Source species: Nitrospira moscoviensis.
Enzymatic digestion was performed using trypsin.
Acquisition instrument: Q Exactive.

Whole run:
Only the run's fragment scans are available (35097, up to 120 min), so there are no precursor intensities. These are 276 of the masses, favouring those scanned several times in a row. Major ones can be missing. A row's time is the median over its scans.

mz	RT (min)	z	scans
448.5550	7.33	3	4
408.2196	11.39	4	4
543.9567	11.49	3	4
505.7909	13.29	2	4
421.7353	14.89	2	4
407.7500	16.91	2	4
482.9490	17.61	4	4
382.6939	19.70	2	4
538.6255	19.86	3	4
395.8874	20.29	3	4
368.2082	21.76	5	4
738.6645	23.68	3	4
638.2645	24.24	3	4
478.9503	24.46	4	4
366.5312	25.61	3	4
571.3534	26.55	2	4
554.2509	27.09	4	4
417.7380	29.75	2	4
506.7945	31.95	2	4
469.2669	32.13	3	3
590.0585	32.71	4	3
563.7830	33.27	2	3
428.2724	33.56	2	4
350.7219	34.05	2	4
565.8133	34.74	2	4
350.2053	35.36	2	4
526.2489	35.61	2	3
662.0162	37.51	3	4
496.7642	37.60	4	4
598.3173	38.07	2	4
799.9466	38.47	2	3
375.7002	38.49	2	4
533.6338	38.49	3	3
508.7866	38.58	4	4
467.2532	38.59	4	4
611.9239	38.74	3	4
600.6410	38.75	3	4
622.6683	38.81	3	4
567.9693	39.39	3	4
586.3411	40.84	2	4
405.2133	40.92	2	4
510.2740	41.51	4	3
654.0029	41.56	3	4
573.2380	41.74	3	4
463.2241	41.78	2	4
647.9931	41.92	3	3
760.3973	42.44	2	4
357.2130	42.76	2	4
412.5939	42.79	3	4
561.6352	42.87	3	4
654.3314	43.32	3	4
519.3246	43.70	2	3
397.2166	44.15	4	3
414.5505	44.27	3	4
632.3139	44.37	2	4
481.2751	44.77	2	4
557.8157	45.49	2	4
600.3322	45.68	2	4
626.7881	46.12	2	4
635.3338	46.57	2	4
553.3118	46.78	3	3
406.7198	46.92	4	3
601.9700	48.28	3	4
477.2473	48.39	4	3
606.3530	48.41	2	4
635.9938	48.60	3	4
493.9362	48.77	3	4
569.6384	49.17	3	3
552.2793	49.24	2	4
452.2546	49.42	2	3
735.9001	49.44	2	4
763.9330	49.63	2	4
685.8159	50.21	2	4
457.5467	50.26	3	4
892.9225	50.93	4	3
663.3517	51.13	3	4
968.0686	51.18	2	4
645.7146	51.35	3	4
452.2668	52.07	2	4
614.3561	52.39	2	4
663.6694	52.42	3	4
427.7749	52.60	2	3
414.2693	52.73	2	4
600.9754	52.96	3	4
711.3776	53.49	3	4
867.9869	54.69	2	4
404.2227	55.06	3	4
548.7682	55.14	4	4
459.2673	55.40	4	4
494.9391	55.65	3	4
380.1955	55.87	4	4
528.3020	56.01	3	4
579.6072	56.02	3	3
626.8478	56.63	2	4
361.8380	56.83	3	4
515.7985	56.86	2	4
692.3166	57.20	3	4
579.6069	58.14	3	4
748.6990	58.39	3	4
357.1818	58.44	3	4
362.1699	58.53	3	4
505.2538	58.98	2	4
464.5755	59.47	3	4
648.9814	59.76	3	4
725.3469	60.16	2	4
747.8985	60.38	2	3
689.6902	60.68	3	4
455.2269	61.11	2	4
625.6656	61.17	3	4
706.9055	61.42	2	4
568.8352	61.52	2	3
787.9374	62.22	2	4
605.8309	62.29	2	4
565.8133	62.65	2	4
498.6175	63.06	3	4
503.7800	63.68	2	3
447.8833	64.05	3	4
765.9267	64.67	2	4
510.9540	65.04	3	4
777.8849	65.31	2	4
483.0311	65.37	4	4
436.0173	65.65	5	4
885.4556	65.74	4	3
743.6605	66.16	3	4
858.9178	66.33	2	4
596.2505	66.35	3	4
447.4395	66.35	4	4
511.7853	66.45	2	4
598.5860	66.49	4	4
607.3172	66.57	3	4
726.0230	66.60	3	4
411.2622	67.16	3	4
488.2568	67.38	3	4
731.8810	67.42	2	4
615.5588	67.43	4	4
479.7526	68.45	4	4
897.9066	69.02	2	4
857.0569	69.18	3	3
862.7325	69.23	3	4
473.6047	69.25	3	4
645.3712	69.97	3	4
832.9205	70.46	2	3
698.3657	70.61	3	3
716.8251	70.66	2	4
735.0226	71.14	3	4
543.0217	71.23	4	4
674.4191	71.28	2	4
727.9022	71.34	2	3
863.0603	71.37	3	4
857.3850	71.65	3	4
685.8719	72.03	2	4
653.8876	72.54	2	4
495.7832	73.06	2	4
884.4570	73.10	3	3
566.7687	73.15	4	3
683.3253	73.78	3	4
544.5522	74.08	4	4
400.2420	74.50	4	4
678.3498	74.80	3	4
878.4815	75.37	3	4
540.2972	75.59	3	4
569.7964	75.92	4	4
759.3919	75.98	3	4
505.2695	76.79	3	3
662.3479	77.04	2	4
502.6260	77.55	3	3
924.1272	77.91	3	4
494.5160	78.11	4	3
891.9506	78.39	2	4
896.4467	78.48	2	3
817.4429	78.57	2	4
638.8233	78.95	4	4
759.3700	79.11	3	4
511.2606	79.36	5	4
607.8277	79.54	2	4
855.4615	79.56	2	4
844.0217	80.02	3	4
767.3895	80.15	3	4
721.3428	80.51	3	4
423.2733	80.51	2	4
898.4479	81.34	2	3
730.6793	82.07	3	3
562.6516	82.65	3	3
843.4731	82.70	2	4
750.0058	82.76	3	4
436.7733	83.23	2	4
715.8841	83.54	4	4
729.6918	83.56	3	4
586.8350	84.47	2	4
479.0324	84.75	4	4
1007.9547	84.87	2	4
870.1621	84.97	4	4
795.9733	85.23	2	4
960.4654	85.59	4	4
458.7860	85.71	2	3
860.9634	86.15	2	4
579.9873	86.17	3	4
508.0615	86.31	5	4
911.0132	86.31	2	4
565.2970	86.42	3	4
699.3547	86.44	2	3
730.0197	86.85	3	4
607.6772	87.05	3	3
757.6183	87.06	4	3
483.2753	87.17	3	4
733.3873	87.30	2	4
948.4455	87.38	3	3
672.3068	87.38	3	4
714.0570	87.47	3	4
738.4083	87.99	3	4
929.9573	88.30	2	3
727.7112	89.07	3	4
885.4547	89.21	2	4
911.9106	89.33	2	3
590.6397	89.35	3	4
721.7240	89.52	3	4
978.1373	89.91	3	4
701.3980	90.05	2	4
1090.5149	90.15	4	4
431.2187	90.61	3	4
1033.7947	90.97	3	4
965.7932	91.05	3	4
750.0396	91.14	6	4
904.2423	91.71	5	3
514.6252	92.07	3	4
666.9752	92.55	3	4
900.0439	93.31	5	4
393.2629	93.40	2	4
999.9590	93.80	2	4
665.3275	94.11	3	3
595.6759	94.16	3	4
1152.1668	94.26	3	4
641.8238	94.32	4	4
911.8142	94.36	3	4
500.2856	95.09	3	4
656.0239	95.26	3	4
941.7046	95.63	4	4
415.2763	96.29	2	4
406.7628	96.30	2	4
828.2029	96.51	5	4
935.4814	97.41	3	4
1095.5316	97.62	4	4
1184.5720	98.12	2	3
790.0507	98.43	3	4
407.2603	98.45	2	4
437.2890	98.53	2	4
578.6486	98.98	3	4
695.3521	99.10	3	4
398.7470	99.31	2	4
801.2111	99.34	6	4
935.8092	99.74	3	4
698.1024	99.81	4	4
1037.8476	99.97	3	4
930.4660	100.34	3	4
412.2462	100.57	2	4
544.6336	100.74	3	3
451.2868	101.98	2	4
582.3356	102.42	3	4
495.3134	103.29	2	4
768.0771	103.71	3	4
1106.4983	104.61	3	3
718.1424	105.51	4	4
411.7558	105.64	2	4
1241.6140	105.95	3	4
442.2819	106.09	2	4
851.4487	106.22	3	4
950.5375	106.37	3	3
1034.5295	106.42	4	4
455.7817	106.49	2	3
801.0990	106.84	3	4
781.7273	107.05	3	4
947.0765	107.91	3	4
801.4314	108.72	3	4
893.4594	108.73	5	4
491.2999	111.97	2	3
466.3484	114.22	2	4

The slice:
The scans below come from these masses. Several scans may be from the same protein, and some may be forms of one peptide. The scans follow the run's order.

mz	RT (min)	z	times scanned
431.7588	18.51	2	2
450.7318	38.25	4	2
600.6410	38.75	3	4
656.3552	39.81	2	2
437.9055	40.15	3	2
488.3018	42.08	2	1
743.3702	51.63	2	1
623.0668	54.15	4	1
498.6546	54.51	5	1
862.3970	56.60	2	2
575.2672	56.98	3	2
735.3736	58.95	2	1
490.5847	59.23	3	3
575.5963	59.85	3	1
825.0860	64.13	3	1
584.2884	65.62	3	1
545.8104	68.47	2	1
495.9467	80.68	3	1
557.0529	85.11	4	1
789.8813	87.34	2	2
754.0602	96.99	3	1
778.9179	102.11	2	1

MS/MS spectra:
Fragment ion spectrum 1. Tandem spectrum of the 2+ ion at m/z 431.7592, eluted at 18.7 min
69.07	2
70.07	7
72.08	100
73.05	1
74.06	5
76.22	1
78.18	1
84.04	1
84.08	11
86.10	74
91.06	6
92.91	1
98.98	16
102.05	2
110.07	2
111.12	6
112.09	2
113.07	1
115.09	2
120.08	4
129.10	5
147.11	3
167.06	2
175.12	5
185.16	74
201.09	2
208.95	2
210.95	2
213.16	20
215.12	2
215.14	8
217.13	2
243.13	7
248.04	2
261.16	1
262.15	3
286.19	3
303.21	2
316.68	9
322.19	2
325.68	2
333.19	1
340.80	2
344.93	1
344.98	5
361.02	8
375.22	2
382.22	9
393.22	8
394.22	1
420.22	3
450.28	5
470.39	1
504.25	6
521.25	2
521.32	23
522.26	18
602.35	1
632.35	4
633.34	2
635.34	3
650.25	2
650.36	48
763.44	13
Assignment: VLEAFRK (0.99)
Source protein: DNA-directed RNA polymerase subunit beta' (rpoC, A0A0K2G9J9)
Ion assignments:
Imm-V: 72.08
Imm-E-H2O: 84.04
Imm-K-NH3: 84.08
Imm-L/I: 86.10
Imm-E: 102.05
Imm-R-NH3: 112.09
Imm-F: 120.08
y1-H2O: 129.10
y1: 147.11
a2: 185.16
internal EA: 201.09
b2: 213.16
internal LE-CO: 215.14
internal LE: 243.13
y4++: 261.16
y2-NH3: 286.19
y2: 303.21
y5-H2O++: 316.68
y5++: 325.68
internal AFR: 375.22
y6++: 382.22
y3: 450.28
y4: 521.32
y5-H2O: 632.35
y5-NH3: 633.34
y5: 650.36
y6: 763.44

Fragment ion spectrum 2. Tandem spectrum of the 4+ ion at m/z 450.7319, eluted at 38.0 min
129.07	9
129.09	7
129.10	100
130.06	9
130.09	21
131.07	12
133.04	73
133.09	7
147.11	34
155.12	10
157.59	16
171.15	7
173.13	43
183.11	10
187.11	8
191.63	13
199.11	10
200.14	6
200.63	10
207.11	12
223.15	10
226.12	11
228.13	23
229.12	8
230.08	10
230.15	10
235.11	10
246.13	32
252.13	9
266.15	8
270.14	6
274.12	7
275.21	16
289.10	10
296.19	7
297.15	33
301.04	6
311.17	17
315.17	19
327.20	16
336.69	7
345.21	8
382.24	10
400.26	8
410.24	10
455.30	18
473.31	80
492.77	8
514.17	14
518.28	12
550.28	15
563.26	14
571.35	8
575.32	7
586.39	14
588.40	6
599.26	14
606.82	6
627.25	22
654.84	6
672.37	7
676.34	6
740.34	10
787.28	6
Assignment: AGVSIC(cam)IDNM(ox)HIPTKK (0.99)
Source protein: DNA-directed RNA polymerase subunit beta' (rpoC, A0A0K2G9J9)
Ion assignments:
b2: 129.07
y1-H2O: 129.10
y1-NH3: 130.09
Imm-C(cam): 133.04
y1: 147.11
a3: 200.14
b3: 228.13
y2: 275.21
b4-H2O: 297.15
b4: 315.17
internal PTK: 327.20
b5-H2O: 410.24
y4-H2O: 455.30
y4: 473.31
y8++: 492.77
internal DNM(ox)H: 514.17
y9-CH4SO++: 518.28
y9++: 550.28
y5: 586.39
b11-NH3++: 599.26
y10++: 606.82

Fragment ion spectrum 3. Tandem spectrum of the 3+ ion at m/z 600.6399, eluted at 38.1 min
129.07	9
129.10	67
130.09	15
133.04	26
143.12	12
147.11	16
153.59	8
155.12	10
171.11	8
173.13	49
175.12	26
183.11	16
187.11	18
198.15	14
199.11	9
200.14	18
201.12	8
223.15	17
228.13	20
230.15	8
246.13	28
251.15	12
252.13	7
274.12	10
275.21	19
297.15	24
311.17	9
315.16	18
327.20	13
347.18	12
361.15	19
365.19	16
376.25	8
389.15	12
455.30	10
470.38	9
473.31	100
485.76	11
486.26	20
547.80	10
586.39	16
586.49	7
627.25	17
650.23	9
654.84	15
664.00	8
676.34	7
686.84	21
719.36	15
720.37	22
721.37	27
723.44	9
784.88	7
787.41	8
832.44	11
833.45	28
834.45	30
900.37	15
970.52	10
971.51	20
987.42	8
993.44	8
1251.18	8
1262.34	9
Same neutral mass as scan 2, in a different charge state and at about the same time. Shared peaks include scan 2's b2, b3, b4, y1, y2, y4 and y5.
Assignment: AGVSIC(cam)IDNM(ox)HIPTKK (0.99)
Source protein: DNA-directed RNA polymerase subunit beta' (rpoC, A0A0K2G9J9)
Ion assignments:
b2: 129.07
y1-H2O: 129.10
y1-NH3: 130.09
Imm-C(cam): 133.04
y1: 147.11
a3: 200.14
b3: 228.13
y2: 275.21
b4-H2O: 297.15
b4: 315.16
internal PTK: 327.20
internal SIC(cam): 361.15
y3: 376.25
internal C(cam)ID: 389.15
y4-H2O: 455.30
y4: 473.31
y5: 586.39
y11-CH4SO++: 654.84
y11++: 686.84

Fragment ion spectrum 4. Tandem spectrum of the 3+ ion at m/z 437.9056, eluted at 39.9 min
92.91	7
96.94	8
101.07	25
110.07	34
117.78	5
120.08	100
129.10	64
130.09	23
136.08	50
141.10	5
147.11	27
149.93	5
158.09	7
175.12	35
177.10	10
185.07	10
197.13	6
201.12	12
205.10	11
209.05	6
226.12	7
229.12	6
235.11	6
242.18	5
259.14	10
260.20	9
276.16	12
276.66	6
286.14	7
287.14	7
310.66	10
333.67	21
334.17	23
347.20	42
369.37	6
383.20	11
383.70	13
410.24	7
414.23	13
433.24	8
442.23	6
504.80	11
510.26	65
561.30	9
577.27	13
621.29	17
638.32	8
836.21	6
Assignment: IKDIGFQYATR (0.98)
Source protein: DNA-directed RNA polymerase subunit beta' (rpoC, A0A0K2G9J9)
Ion assignments:
Imm-Q: 101.07
Imm-F: 120.08
Imm-Y: 136.08
y1-NH3: 158.09
y1: 175.12
internal GF-CO: 177.10
internal DI-CO: 201.12
internal GF: 205.10
internal DI: 229.12
internal YA: 235.11
b2: 242.18
y2-NH3: 259.14
y2: 276.16
internal DIG: 286.14
y5-H2O++: 310.66
y3: 347.20
internal KDIG: 414.23
y4: 510.26
y5-NH3: 621.29
y5: 638.32

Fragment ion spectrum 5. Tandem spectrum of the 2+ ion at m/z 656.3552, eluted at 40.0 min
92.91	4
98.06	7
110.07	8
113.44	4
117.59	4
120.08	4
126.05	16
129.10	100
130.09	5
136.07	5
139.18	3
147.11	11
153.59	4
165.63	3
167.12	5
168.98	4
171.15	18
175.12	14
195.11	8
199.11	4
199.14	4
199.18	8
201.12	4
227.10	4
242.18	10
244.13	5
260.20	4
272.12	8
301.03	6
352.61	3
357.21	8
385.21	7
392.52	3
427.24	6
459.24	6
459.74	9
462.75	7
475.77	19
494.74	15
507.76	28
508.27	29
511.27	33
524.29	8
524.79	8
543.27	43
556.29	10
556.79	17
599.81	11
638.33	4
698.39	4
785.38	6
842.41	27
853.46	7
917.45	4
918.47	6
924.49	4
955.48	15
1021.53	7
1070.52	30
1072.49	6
Assignment: IKDIGFQYATR (0.99)
Source protein: DNA-directed RNA polymerase subunit beta' (rpoC, A0A0K2G9J9)
Ion assignments:
Imm-F: 120.08
Imm-Y: 136.07
y1: 175.12
b2: 242.18
b3: 357.21
y10++: 599.81
y7: 842.41
y9: 1070.52

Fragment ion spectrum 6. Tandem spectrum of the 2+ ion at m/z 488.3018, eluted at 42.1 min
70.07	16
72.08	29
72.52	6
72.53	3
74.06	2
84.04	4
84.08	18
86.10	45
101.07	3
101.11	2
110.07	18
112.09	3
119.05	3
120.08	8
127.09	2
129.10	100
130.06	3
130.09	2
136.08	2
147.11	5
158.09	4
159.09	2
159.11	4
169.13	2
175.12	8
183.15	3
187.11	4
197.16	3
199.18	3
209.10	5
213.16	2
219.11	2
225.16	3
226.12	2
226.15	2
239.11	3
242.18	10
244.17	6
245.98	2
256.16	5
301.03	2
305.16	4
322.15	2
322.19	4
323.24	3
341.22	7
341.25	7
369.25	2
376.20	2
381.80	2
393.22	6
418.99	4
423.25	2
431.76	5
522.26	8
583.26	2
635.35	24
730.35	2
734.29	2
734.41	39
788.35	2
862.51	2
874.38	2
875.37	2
Assignment: LKVLEAFR (0.99)
Source protein: DNA-directed RNA polymerase subunit beta' (rpoC, A0A0K2G9J9)
Ion assignments:
Imm-V: 72.08
Imm-E-H2O: 84.04
Imm-K-NH3: 84.08
Imm-L/I: 86.10
Imm-K: 101.11
Imm-R-NH3: 112.09
Imm-F: 120.08
y1-NH3: 158.09
y1: 175.12
internal VL: 213.16
internal AF: 219.11
b2-NH3: 225.16
b2: 242.18
y2-NH3: 305.16
y2: 322.19
b3-H2O: 323.24
b3: 341.25
y3-NH3: 376.20
y3: 393.22
y7-NH3++: 423.25
y7++: 431.76
y4: 522.26
y5: 635.35
y6: 734.41
y7: 862.51

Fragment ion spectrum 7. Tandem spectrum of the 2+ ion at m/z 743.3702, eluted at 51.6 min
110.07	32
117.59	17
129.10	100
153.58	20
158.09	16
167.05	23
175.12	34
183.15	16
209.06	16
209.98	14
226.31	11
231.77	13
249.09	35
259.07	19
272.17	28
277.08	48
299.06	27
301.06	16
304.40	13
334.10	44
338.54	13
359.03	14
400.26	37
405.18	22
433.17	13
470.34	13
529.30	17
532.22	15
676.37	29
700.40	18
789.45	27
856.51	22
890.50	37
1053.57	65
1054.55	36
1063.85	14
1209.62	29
Assignment: M(ox)EGVYTLFEKPR (0.99)
Source protein: DNA-directed RNA polymerase subunit beta' (rpoC, A0A0K2G9J9)
Ion assignments:
y1-NH3: 158.09
y1: 175.12
a2: 249.09
b2-H2O: 259.07
y2: 272.17
b2: 277.08
b3: 334.10
y3: 400.26
a4: 405.18
b4: 433.17
y4: 529.30
y5: 676.37
y6: 789.45
y7: 890.50
y8: 1053.57

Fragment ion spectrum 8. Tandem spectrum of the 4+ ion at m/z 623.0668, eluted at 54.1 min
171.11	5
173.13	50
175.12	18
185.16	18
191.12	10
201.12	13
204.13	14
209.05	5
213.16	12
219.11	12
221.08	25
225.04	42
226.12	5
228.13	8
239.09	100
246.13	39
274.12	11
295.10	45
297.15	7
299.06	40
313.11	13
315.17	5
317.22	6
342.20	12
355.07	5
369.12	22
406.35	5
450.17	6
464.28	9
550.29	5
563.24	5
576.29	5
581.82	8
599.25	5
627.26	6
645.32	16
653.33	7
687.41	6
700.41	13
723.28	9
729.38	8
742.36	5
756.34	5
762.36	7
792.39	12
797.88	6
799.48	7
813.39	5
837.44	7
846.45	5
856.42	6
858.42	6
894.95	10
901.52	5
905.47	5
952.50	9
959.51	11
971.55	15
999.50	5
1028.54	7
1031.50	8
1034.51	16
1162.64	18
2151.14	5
Against scan 2, the neutral mass is about 689.34 Da heavier. The peaks in common include scan 2's b3 and b4. Moved by the same mass, divided by the ion's charge: that scan's y4 to 1162.64 (y10 here), y8++ to 837.44 (y14++ here), y9++ to 894.95 (y15++ here).
Assignment: AGVSIC(cam)IDNM(ox)HIPTKKEDFIGK (0.90)
Source protein: DNA-directed RNA polymerase subunit beta' (rpoC, A0A0K2G9J9)
Ion assignments:
y2: 204.13
b3: 228.13
b4-H2O: 297.15
b4: 315.17
y3: 317.22
y4: 464.28
y10++: 581.82
b11-NH3++: 599.25
y14++: 837.44
y15++: 894.95
y17++: 1031.50
y10: 1162.64

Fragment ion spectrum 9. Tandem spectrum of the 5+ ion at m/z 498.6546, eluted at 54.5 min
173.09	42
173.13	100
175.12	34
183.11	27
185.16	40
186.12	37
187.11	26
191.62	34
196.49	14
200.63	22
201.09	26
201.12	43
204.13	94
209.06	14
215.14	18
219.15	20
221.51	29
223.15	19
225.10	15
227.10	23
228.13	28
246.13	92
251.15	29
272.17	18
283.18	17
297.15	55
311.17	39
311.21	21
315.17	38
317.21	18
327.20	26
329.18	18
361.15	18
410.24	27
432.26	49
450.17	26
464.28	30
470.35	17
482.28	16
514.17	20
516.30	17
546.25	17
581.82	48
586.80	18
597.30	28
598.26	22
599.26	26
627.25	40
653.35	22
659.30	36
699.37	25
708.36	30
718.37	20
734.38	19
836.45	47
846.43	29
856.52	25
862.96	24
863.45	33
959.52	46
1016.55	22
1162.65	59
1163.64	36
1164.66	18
The same neutral mass as scan 8, in a different charge state and at about the same time. The peaks in common include scan 8's b3, b4, y2, y3, y4, y10 and y10++.
Assignment: AGVSIC(cam)IDNM(ox)HIPTKKEDFIGK (0.90)
Source protein: DNA-directed RNA polymerase subunit beta' (rpoC, A0A0K2G9J9)
Ion assignments:
y2-H2O: 186.12
y2-NH3: 187.11
y2: 204.13
b3: 228.13
b4-H2O: 297.15
b4: 315.17
y3: 317.21
internal PTK: 327.20
internal SIC(cam): 361.15
b5-H2O: 410.24
y4: 464.28
internal DNM(ox)H: 514.17
y10++: 581.82
b11-NH3++: 599.26
internal PTKKED: 699.37
y6: 708.36
y7: 836.45
y10: 1162.65

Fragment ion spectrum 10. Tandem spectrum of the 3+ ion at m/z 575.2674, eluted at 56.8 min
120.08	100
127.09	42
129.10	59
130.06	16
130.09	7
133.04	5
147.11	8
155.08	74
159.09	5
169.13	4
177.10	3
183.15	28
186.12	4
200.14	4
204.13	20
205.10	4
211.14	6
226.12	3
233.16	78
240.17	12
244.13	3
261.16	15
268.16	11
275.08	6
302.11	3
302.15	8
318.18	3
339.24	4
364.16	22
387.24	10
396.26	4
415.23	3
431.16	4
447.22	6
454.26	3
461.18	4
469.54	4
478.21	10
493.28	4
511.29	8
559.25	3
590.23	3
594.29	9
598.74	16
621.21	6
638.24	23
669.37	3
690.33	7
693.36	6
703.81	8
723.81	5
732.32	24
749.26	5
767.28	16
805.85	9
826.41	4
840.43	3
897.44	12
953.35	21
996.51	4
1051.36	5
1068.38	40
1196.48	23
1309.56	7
Assignment: IFGPIKDWEC(cam)NC(cam)GK (0.99)
Source protein: DNA-directed RNA polymerase subunit beta' (rpoC, A0A0K2G9J9)
Ion assignments:
Imm-F: 120.08
internal GP-CO: 127.09
y1-H2O: 129.10
y1-NH3: 130.09
Imm-C(cam): 133.04
y1: 147.11
internal GP: 155.08
Imm-W: 159.09
internal FG-CO: 177.10
internal PI-CO: 183.15
y2-H2O: 186.12
y2: 204.13
internal FG: 205.10
internal PI: 211.14
a2: 233.16
internal KD: 244.13
b2: 261.16
internal GPI: 268.16
internal C(cam)N: 275.08
internal DW: 302.11
internal FGP: 302.15
b3: 318.18
internal PIK: 339.24
y3: 364.16
a4: 387.24
internal GPIK: 396.26
b4: 415.23
internal DWE: 431.16
internal PIKD: 454.26
y4-NH3: 461.18
y11+++: 469.54
y4: 478.21
internal KDWE: 559.25
y9-NH3++: 590.23
y9++: 598.74
y5-NH3: 621.21
y5: 638.24
y11++: 703.81
y12-NH3++: 723.81
y12++: 732.32
y6-H2O: 749.26
y6: 767.28
y13++: 805.85
y7: 953.35
y8-NH3: 1051.36
y8: 1068.38
y9: 1196.48
y10: 1309.56

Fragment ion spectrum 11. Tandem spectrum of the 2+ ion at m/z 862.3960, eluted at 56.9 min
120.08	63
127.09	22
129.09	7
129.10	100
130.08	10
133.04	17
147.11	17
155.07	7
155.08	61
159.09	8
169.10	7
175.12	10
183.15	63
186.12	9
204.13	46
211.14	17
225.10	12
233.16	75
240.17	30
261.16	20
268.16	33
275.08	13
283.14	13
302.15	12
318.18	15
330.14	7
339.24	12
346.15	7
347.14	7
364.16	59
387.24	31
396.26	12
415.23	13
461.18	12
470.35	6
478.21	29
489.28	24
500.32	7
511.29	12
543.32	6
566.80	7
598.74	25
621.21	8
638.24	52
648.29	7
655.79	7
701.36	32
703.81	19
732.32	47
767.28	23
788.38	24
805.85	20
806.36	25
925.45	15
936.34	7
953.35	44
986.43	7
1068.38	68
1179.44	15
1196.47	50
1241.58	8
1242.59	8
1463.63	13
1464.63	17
The same neutral mass as scan 10, in a different charge state and at about the same time. Recurring here: that scan's y6, y7, y8, y9, y9++, y11++, y12++ and y13++.
Assignment: IFGPIKDWEC(cam)NC(cam)GK (0.99)
Source protein: DNA-directed RNA polymerase subunit beta' (rpoC, A0A0K2G9J9)
Ion assignments:
Imm-F: 120.08
internal GP-CO: 127.09
y1-H2O: 129.10
y1-NH3: 130.08
Imm-C(cam): 133.04
y1: 147.11
internal GP: 155.08
Imm-W: 159.09
internal PI-CO: 183.15
y2-H2O: 186.12
y2: 204.13
internal PI: 211.14
a2: 233.16
b2: 261.16
internal GPI: 268.16
internal C(cam)N: 275.08
internal FGP: 302.15
b3: 318.18
internal PIK: 339.24
y3-H2O: 346.15
y3-NH3: 347.14
y3: 364.16
a4: 387.24
internal GPIK: 396.26
b4: 415.23
y4-NH3: 461.18
y4: 478.21
y9++: 598.74
y5-NH3: 621.21
y5: 638.24
y11++: 703.81
y12++: 732.32
y6: 767.28
y13++: 805.85
y13++ 13C: 806.36
y7: 953.35
y8: 1068.38
y9-NH3: 1179.44
y9: 1196.47
y12: 1463.63
y12 13C: 1464.63

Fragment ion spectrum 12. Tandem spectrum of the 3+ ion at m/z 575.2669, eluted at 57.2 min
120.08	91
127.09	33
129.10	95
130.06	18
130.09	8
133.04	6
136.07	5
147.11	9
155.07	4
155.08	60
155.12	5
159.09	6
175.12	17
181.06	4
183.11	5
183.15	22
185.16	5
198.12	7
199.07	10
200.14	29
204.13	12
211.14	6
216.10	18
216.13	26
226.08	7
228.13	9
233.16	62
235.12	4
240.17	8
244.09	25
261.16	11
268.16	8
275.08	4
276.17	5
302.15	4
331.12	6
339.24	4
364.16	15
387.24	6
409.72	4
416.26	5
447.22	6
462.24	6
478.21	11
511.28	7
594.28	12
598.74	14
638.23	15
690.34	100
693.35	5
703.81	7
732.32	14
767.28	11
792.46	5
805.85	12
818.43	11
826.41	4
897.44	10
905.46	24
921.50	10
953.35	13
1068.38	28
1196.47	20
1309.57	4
The same neutral mass as scan 11, at another charge and at about the same time. The peaks in common include that scan's y6, y7, y8, y9, y9++, y11++, y12++ and y13++.
Assignment: IFGPIKDWEC(cam)NC(cam)GK (0.99)
Source protein: DNA-directed RNA polymerase subunit beta' (rpoC, A0A0K2G9J9)
Ion assignments:
Imm-F: 120.08
y1-H2O: 129.10
y1-NH3: 130.09
Imm-C(cam): 133.04
y1: 147.11
Imm-W: 159.09
y2: 204.13
a2: 233.16
b2: 261.16
internal GPI: 268.16
internal FGP: 302.15
internal PIK: 339.24
y3: 364.16
y4: 478.21
y9++: 598.74
y5: 638.23
y11++: 703.81
y12++: 732.32
y6: 767.28
y13++: 805.85
y7: 953.35
y8: 1068.38
y9: 1196.47
y10: 1309.57

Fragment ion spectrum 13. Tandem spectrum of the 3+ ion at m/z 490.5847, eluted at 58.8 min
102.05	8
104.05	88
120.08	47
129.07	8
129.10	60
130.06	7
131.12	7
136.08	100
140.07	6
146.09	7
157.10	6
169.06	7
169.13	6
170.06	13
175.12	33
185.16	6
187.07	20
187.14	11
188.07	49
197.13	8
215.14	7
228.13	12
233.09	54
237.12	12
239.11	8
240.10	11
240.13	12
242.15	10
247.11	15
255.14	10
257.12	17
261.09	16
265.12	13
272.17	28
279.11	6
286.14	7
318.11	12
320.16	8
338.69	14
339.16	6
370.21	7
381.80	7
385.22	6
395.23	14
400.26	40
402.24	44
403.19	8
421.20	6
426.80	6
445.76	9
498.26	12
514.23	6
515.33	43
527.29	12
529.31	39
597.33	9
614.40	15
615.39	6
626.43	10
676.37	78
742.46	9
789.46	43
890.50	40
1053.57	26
Against scan 7, the neutral mass is about 15.99 Da lighter. Recurring here: scan 7's y1, y2, y3, y4, y5, y6, y7 and y8. Shifted by that mass: scan 7's b2 to 261.09, b3 to 318.11.
Assignment: MEGVYTLFEKPR (0.99)
Source protein: DNA-directed RNA polymerase subunit beta' (rpoC, A0A0K2G9J9)
Ion assignments:
Imm-E: 102.05
Imm-M: 104.05
Imm-F: 120.08
internal GV-CO: 129.10
Imm-Y: 136.08
internal GV: 157.10
internal EG-H2O: 169.06
y1: 175.12
internal EG: 187.07
internal TL-CO: 187.14
internal TL-H2O: 197.13
internal TL: 215.14
a2: 233.09
internal YT-CO: 237.12
internal YT-H2O: 247.11
y2-NH3: 255.14
b2: 261.09
internal YT: 265.12
y2: 272.17
internal EGV: 286.14
b3: 318.11
internal GVY: 320.16
y5++: 338.69
y6++: 395.23
y3: 400.26
internal GVYT: 421.20
y7++: 445.76
y8++: 527.29
y4: 529.31
y5: 676.37
y6: 789.46
y7: 890.50
y8: 1053.57
Probable second peptide in the scan: LQQQVQQVIGGLR (3+), giving b2 242.15, b3 370.21, y4 402.24, b4 498.26, y5 515.33, b5 597.33

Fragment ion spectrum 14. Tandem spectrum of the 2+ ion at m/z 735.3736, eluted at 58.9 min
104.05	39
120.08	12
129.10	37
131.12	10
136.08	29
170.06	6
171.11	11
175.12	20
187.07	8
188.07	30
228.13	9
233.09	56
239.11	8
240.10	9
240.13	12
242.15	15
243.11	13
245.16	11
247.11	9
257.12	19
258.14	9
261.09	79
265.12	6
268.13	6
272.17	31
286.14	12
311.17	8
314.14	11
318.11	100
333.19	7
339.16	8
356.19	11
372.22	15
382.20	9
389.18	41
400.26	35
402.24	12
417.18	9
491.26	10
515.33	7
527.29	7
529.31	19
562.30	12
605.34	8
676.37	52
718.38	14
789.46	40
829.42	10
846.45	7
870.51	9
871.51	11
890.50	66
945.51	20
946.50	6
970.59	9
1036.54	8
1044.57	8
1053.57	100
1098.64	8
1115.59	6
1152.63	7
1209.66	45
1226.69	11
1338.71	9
The same neutral mass as scan 13, at another charge and at about the same time. Recurring here: scan 13's y2, y3, y4, y5, y6, y7, y8 and y8++.
Assignment: MEGVYTLFEKPR (0.99)
Source protein: DNA-directed RNA polymerase subunit beta' (rpoC, A0A0K2G9J9)
Ion assignments:
Imm-M: 104.05
Imm-F: 120.08
Imm-Y: 136.08
y1: 175.12
internal EG: 187.07
a2: 233.09
internal EK-H2O: 240.13
internal YT-H2O: 247.11
internal EK: 258.14
b2: 261.09
internal YT: 265.12
internal EGV-H2O: 268.13
y2: 272.17
internal EGV: 286.14
b3: 318.11
a4: 389.18
y3: 400.26
b4: 417.18
y8++: 527.29
y4: 529.31
y10++: 605.34
y5: 676.37
y6: 789.46
y7: 890.50
y8-NH3: 1036.54
y8: 1053.57
y9: 1152.63
y10: 1209.66

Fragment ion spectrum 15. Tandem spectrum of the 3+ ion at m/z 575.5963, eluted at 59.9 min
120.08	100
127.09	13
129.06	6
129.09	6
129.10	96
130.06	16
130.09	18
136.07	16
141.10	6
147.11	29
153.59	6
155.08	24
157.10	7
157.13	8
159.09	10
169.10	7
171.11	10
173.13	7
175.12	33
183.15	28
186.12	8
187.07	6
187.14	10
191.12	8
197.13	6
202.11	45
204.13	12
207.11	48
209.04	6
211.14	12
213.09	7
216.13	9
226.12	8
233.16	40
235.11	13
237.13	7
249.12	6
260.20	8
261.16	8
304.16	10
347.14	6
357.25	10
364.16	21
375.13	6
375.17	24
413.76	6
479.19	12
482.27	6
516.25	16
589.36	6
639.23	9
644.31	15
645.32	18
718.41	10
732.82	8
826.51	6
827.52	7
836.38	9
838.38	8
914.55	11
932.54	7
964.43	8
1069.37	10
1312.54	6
Against scan 10, this peptide measures about 0.99 Da heavier. Recurring here: scan 10's b2, y1, y2 and y3. Shifted by that mass, divided by the ion's charge: that scan's y4 to 479.19, y5 to 639.23, y8 to 1069.37, y12++ to 732.82.
Assignment: IFGPIKDWEC(cam)N(deam)C(cam)GK (0.99)
Source protein: DNA-directed RNA polymerase subunit beta' (rpoC, A0A0K2G9J9)
Ion assignments:
Imm-F: 120.08
y1-H2O: 129.10
y1-NH3: 130.09
y1: 147.11
Imm-W: 159.09
y2-H2O: 186.12
y2: 204.13
a2: 233.16
b2: 261.16
y3-NH3: 347.14
y3: 364.16
y4: 479.19
y5: 639.23
y12++: 732.82
y8: 1069.37

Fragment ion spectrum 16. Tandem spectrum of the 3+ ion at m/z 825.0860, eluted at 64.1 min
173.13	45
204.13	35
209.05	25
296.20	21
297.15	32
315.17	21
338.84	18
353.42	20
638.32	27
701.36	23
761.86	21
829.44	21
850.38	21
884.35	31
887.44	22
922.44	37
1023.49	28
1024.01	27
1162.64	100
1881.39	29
Compared with scan 9, the neutral mass is about 16.00 Da lighter. Recurring here: scan 9's b4, y2 and y10.
Assignment: AGVSIC(cam)IDNMHIPTKKEDFIGK (0.60)
Source protein: DNA-directed RNA polymerase subunit beta' (rpoC, A0A0K2G9J9), if the peptide is right
Ion assignments:
y2: 204.13
b4-H2O: 297.15
b4: 315.17
b7: 701.36
y14++: 829.44
y10: 1162.64

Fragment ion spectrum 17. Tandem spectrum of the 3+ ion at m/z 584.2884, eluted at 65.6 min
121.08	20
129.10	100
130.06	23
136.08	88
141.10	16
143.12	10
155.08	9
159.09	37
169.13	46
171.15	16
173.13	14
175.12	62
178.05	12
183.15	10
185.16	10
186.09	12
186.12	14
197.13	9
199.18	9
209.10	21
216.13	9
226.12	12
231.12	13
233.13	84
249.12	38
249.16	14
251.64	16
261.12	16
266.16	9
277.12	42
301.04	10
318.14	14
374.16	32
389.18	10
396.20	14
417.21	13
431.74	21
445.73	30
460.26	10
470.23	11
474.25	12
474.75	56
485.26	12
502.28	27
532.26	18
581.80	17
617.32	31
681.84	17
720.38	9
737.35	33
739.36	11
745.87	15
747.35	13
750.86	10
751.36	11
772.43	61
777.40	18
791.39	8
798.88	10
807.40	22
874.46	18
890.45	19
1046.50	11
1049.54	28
Assignment: M(ox)LQEAVDALFDNGRR (0.99)
Source protein: DNA-directed RNA polymerase subunit beta' (rpoC, A0A0K2G9J9)
Ion assignments:
y1: 175.12
b2-CH4SO: 197.13
a2: 233.13
y4++: 251.64
b2: 261.12
b3: 389.18
y8++: 474.75
y4: 502.28
y9++: 532.26
y10++: 581.80
y5: 617.32
y12++: 681.84
y13-NH3++: 737.35
b7-CH4SO: 739.36
y13++: 745.87
y6-NH3: 747.35
y9-NH3: 1046.50

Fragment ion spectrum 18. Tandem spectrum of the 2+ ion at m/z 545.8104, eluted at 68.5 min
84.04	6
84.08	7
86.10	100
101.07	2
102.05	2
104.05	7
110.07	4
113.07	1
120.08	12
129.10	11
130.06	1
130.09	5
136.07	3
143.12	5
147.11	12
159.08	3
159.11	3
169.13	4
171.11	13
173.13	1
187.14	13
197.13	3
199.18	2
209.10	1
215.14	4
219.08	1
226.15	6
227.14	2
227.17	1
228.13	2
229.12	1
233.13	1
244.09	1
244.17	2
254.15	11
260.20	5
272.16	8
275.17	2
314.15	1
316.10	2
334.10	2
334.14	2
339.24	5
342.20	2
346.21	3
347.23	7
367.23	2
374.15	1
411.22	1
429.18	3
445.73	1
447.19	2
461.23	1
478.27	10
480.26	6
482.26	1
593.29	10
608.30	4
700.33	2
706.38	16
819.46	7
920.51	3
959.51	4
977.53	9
Assignment: IGTLLDMSLK (0.99)
Source protein: DNA-directed RNA polymerase subunit beta' (rpoC, A0A0K2G9J9)
Ion assignments:
Imm-K-NH3: 84.08
Imm-L/I: 86.10
Imm-M: 104.05
y1-H2O: 129.10
y1-NH3: 130.09
a2: 143.12
y1: 147.11
internal GT: 159.08
b2: 171.11
internal TL-CO: 187.14
internal TL-H2O: 197.13
internal LL-CO: 199.18
internal TL: 215.14
internal MS: 219.08
internal LL: 227.17
internal LD: 229.12
a3: 244.17
b3-H2O: 254.15
y2: 260.20
b3: 272.16
internal DMS-H2O: 316.10
internal DMS: 334.10
internal LLD: 342.20
y3: 347.23
b4-H2O: 367.23
internal LDMS: 447.19
y4: 478.27
y9-H2O++: 480.26
y5: 593.29
y6: 706.38
y7: 819.46
y8: 920.51
y9-H2O: 959.51
y9: 977.53
Probable second peptide in the scan: KHHAPYGVFEGMTIFDAGAK (4+), giving y3 275.17, y4 346.21, y5 461.23, y6 608.30

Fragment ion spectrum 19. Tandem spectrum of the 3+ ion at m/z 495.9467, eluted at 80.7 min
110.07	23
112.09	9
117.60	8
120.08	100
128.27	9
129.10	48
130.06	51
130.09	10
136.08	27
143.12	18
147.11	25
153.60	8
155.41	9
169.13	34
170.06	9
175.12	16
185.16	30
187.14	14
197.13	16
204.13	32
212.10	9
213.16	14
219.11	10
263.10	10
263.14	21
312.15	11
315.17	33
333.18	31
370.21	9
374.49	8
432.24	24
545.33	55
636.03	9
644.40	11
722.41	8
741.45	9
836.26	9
Assignment: LGIQAFDPVLVEGK (0.99)
Source protein: DNA-directed RNA polymerase subunit beta' (rpoC, A0A0K2G9J9)
Ion assignments:
Imm-F: 120.08
y1-H2O: 129.10
y1-NH3: 130.09
a2: 143.12
y1: 147.11
internal PV-CO: 169.13
internal VL-CO: 185.16
internal PV: 197.13
y2: 204.13
internal VL: 213.16
internal AF: 219.11
internal FD: 263.10
internal DPV: 312.15
y3-H2O: 315.17
y3: 333.18
internal GIQA: 370.21
y4: 432.24
y5: 545.33
y6: 644.40
y7: 741.45

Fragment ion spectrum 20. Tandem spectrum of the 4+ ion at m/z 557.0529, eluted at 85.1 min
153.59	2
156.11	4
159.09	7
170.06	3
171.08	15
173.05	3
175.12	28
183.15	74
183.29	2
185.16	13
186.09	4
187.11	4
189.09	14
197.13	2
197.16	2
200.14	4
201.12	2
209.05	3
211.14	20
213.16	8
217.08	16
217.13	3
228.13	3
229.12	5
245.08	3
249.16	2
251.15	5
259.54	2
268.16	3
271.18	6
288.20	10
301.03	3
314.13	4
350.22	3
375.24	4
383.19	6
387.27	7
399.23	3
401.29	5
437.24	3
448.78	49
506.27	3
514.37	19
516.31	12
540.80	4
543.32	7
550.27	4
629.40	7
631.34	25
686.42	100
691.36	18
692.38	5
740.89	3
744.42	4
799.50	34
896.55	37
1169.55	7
Assignment: LVEKERPEVWDVLDEVIR selected as M+1 (0.99)
Source protein: DNA-directed RNA polymerase subunit beta' (rpoC, A0A0K2G9J9)
Ion assignments:
Imm-W: 159.09
y1: 175.12
a2: 185.16
b2: 213.16
y2-NH3: 271.18
y2: 288.20
y3: 387.27
y4: 516.31
b9++: 540.80
y5: 631.34
b11++: 691.36
b12++: 740.89
y6: 744.42

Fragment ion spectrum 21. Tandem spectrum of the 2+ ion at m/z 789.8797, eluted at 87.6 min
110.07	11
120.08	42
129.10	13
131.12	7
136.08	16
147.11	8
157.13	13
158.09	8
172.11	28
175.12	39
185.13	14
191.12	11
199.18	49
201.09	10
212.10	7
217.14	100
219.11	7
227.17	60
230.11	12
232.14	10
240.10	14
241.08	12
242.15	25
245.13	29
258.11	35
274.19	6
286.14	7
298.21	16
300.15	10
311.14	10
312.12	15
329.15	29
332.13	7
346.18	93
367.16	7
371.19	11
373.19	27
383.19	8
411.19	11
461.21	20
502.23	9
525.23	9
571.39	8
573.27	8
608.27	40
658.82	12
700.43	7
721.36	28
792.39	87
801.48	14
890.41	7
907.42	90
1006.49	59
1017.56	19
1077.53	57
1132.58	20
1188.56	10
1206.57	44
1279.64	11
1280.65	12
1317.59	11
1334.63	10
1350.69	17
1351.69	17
Assignment: MLQEAVDALFDNGR (0.99)
Source protein: DNA-directed RNA polymerase subunit beta' (rpoC, A0A0K2G9J9)
Ion assignments:
Imm-F: 120.08
internal AL-CO: 157.13
y1-NH3: 158.09
y1: 175.12
internal AL: 185.13
internal EA: 201.09
a2: 217.14
internal QE-CO: 230.11
y2: 232.14
internal QE-H2O: 240.10
internal LQ: 242.15
b2: 245.13
internal QE: 258.11
internal AVD: 286.14
internal EAV: 300.15
internal QEA-H2O: 311.14
internal QEA: 329.15
y3: 346.18
internal LQE: 371.19
b3: 373.19
y4: 461.21
b4: 502.23
b5: 573.27
y5: 608.27
y12-H2O++: 658.82
y6: 721.36
y7: 792.39
y8: 907.42
y9: 1006.49
y10: 1077.53
y11-H2O: 1188.56
y11: 1206.57
y12: 1334.63

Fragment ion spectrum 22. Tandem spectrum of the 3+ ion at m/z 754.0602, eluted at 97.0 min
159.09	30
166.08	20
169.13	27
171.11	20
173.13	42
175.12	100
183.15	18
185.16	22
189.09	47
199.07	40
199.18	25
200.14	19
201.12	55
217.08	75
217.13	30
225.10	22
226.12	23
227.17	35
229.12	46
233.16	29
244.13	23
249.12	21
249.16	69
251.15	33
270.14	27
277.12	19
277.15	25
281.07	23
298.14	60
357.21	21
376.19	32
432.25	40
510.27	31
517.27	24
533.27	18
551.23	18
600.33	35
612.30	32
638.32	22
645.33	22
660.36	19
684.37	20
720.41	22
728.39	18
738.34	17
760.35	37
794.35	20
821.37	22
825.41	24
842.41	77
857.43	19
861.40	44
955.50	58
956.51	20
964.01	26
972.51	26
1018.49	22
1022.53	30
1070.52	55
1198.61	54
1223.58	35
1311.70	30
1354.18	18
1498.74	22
Assignment: DTVEFLDKIKDIGFQYATR selected as M+1 (0.99)
Source protein: DNA-directed RNA polymerase subunit beta' (rpoC, A0A0K2G9J9)
Ion assignments:
y1: 175.12
a2: 189.09
b2-H2O: 199.07
b2: 217.08
b3-H2O: 298.14
internal LDK: 357.21
internal VEF: 376.19
y4: 510.27
y5: 638.32
y12++: 720.41
y7: 842.41
y8: 955.50
y16-NH3++: 964.01
y16++: 972.51
y9: 1070.52
y10: 1198.61
y11: 1311.70

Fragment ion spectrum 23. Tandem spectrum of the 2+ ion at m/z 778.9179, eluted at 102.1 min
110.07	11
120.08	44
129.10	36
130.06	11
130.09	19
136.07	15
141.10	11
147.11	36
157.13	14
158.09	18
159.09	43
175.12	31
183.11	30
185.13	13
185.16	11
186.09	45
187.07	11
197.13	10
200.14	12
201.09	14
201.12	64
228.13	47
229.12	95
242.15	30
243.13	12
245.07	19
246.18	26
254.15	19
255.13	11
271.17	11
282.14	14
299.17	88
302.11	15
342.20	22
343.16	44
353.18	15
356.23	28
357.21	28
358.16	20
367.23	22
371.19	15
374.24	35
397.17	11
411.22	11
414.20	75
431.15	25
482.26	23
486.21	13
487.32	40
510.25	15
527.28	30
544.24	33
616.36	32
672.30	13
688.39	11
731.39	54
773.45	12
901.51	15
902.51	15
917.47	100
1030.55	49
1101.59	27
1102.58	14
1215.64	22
Assignment: IDINALWDELQVK (0.99)
Source protein: DNA-directed RNA polymerase subunit beta' (rpoC, A0A0K2G9J9)
Ion assignments:
y1-H2O: 129.10
y1-NH3: 130.09
y1: 147.11
internal AL-CO: 157.13
internal NA-CO: 158.09
Imm-W: 159.09
internal AL: 185.13
internal NA: 186.09
internal IN-CO: 200.14
a2: 201.12
internal IN: 228.13
b2: 229.12
internal LQ: 242.15
internal EL: 243.13
internal DE: 245.07
y2: 246.18
internal INA: 299.17
internal WD: 302.11
b3: 342.20
internal DIN: 343.16
internal ELQ-H2O: 353.18
y3-H2O: 356.23
y3-NH3: 357.21
internal DEL: 358.16
internal ELQ: 371.19
y3: 374.24
internal DINA: 414.20
internal WDE: 431.15
internal DELQ: 486.21
y4: 487.32
b5-NH3: 510.25
b5: 527.28
internal LWDE: 544.24
y5: 616.36
y6: 731.39
y7: 917.47
y8: 1030.55
y9: 1101.59
y10: 1215.64

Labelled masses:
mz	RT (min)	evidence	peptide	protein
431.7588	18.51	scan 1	VLEAFRK	rpoC
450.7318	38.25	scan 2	AGVSIC(cam)IDNM(ox)HIPTKK	rpoC
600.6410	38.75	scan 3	AGVSIC(cam)IDNM(ox)HIPTKK	rpoC
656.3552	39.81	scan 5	IKDIGFQYATR	rpoC
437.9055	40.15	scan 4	IKDIGFQYATR	rpoC
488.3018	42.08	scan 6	LKVLEAFR	rpoC
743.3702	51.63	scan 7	M(ox)EGVYTLFEKPR	rpoC
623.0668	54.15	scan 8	AGVSIC(cam)IDNM(ox)HIPTKKEDFIGK	rpoC
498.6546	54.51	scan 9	AGVSIC(cam)IDNM(ox)HIPTKKEDFIGK	rpoC
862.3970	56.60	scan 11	IFGPIKDWEC(cam)NC(cam)GK	rpoC
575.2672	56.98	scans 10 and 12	IFGPIKDWEC(cam)NC(cam)GK	rpoC
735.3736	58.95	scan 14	MEGVYTLFEKPR	rpoC
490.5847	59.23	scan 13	MEGVYTLFEKPR	rpoC
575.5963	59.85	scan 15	IFGPIKDWEC(cam)N(deam)C(cam)GK	rpoC
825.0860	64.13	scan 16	AGVSIC(cam)IDNMHIPTKKEDFIGK (uncertain)	rpoC, if the peptide is right
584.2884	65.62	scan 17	M(ox)LQEAVDALFDNGRR	rpoC
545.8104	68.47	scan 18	IGTLLDMSLK	rpoC
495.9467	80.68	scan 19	LGIQAFDPVLVEGK	rpoC
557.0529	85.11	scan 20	LVEKERPEVWDVLDEVIR selected as M+1	rpoC
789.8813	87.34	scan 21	MLQEAVDALFDNGR	rpoC
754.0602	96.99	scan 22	DTVEFLDKIKDIGFQYATR selected as M+1	rpoC
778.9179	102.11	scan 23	IDINALWDELQVK	rpoC

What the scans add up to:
- Scans 1, 2, 3, 4, 5, 6, 7, 8, 9, 10, 11, 12, 13, 14, 15, 17, 18, 19, 20, 21, 22 and 23: 14 peptides of DNA-directed RNA polymerase subunit beta' (rpoC, A0A0K2G9J9). These scans cover residues 1-12, 61-74, 124-133, 193-205, 222-230, 299-313, 401-418, 433-446 and 604-644 of its 1395 residues. Scan 16 may belong here too.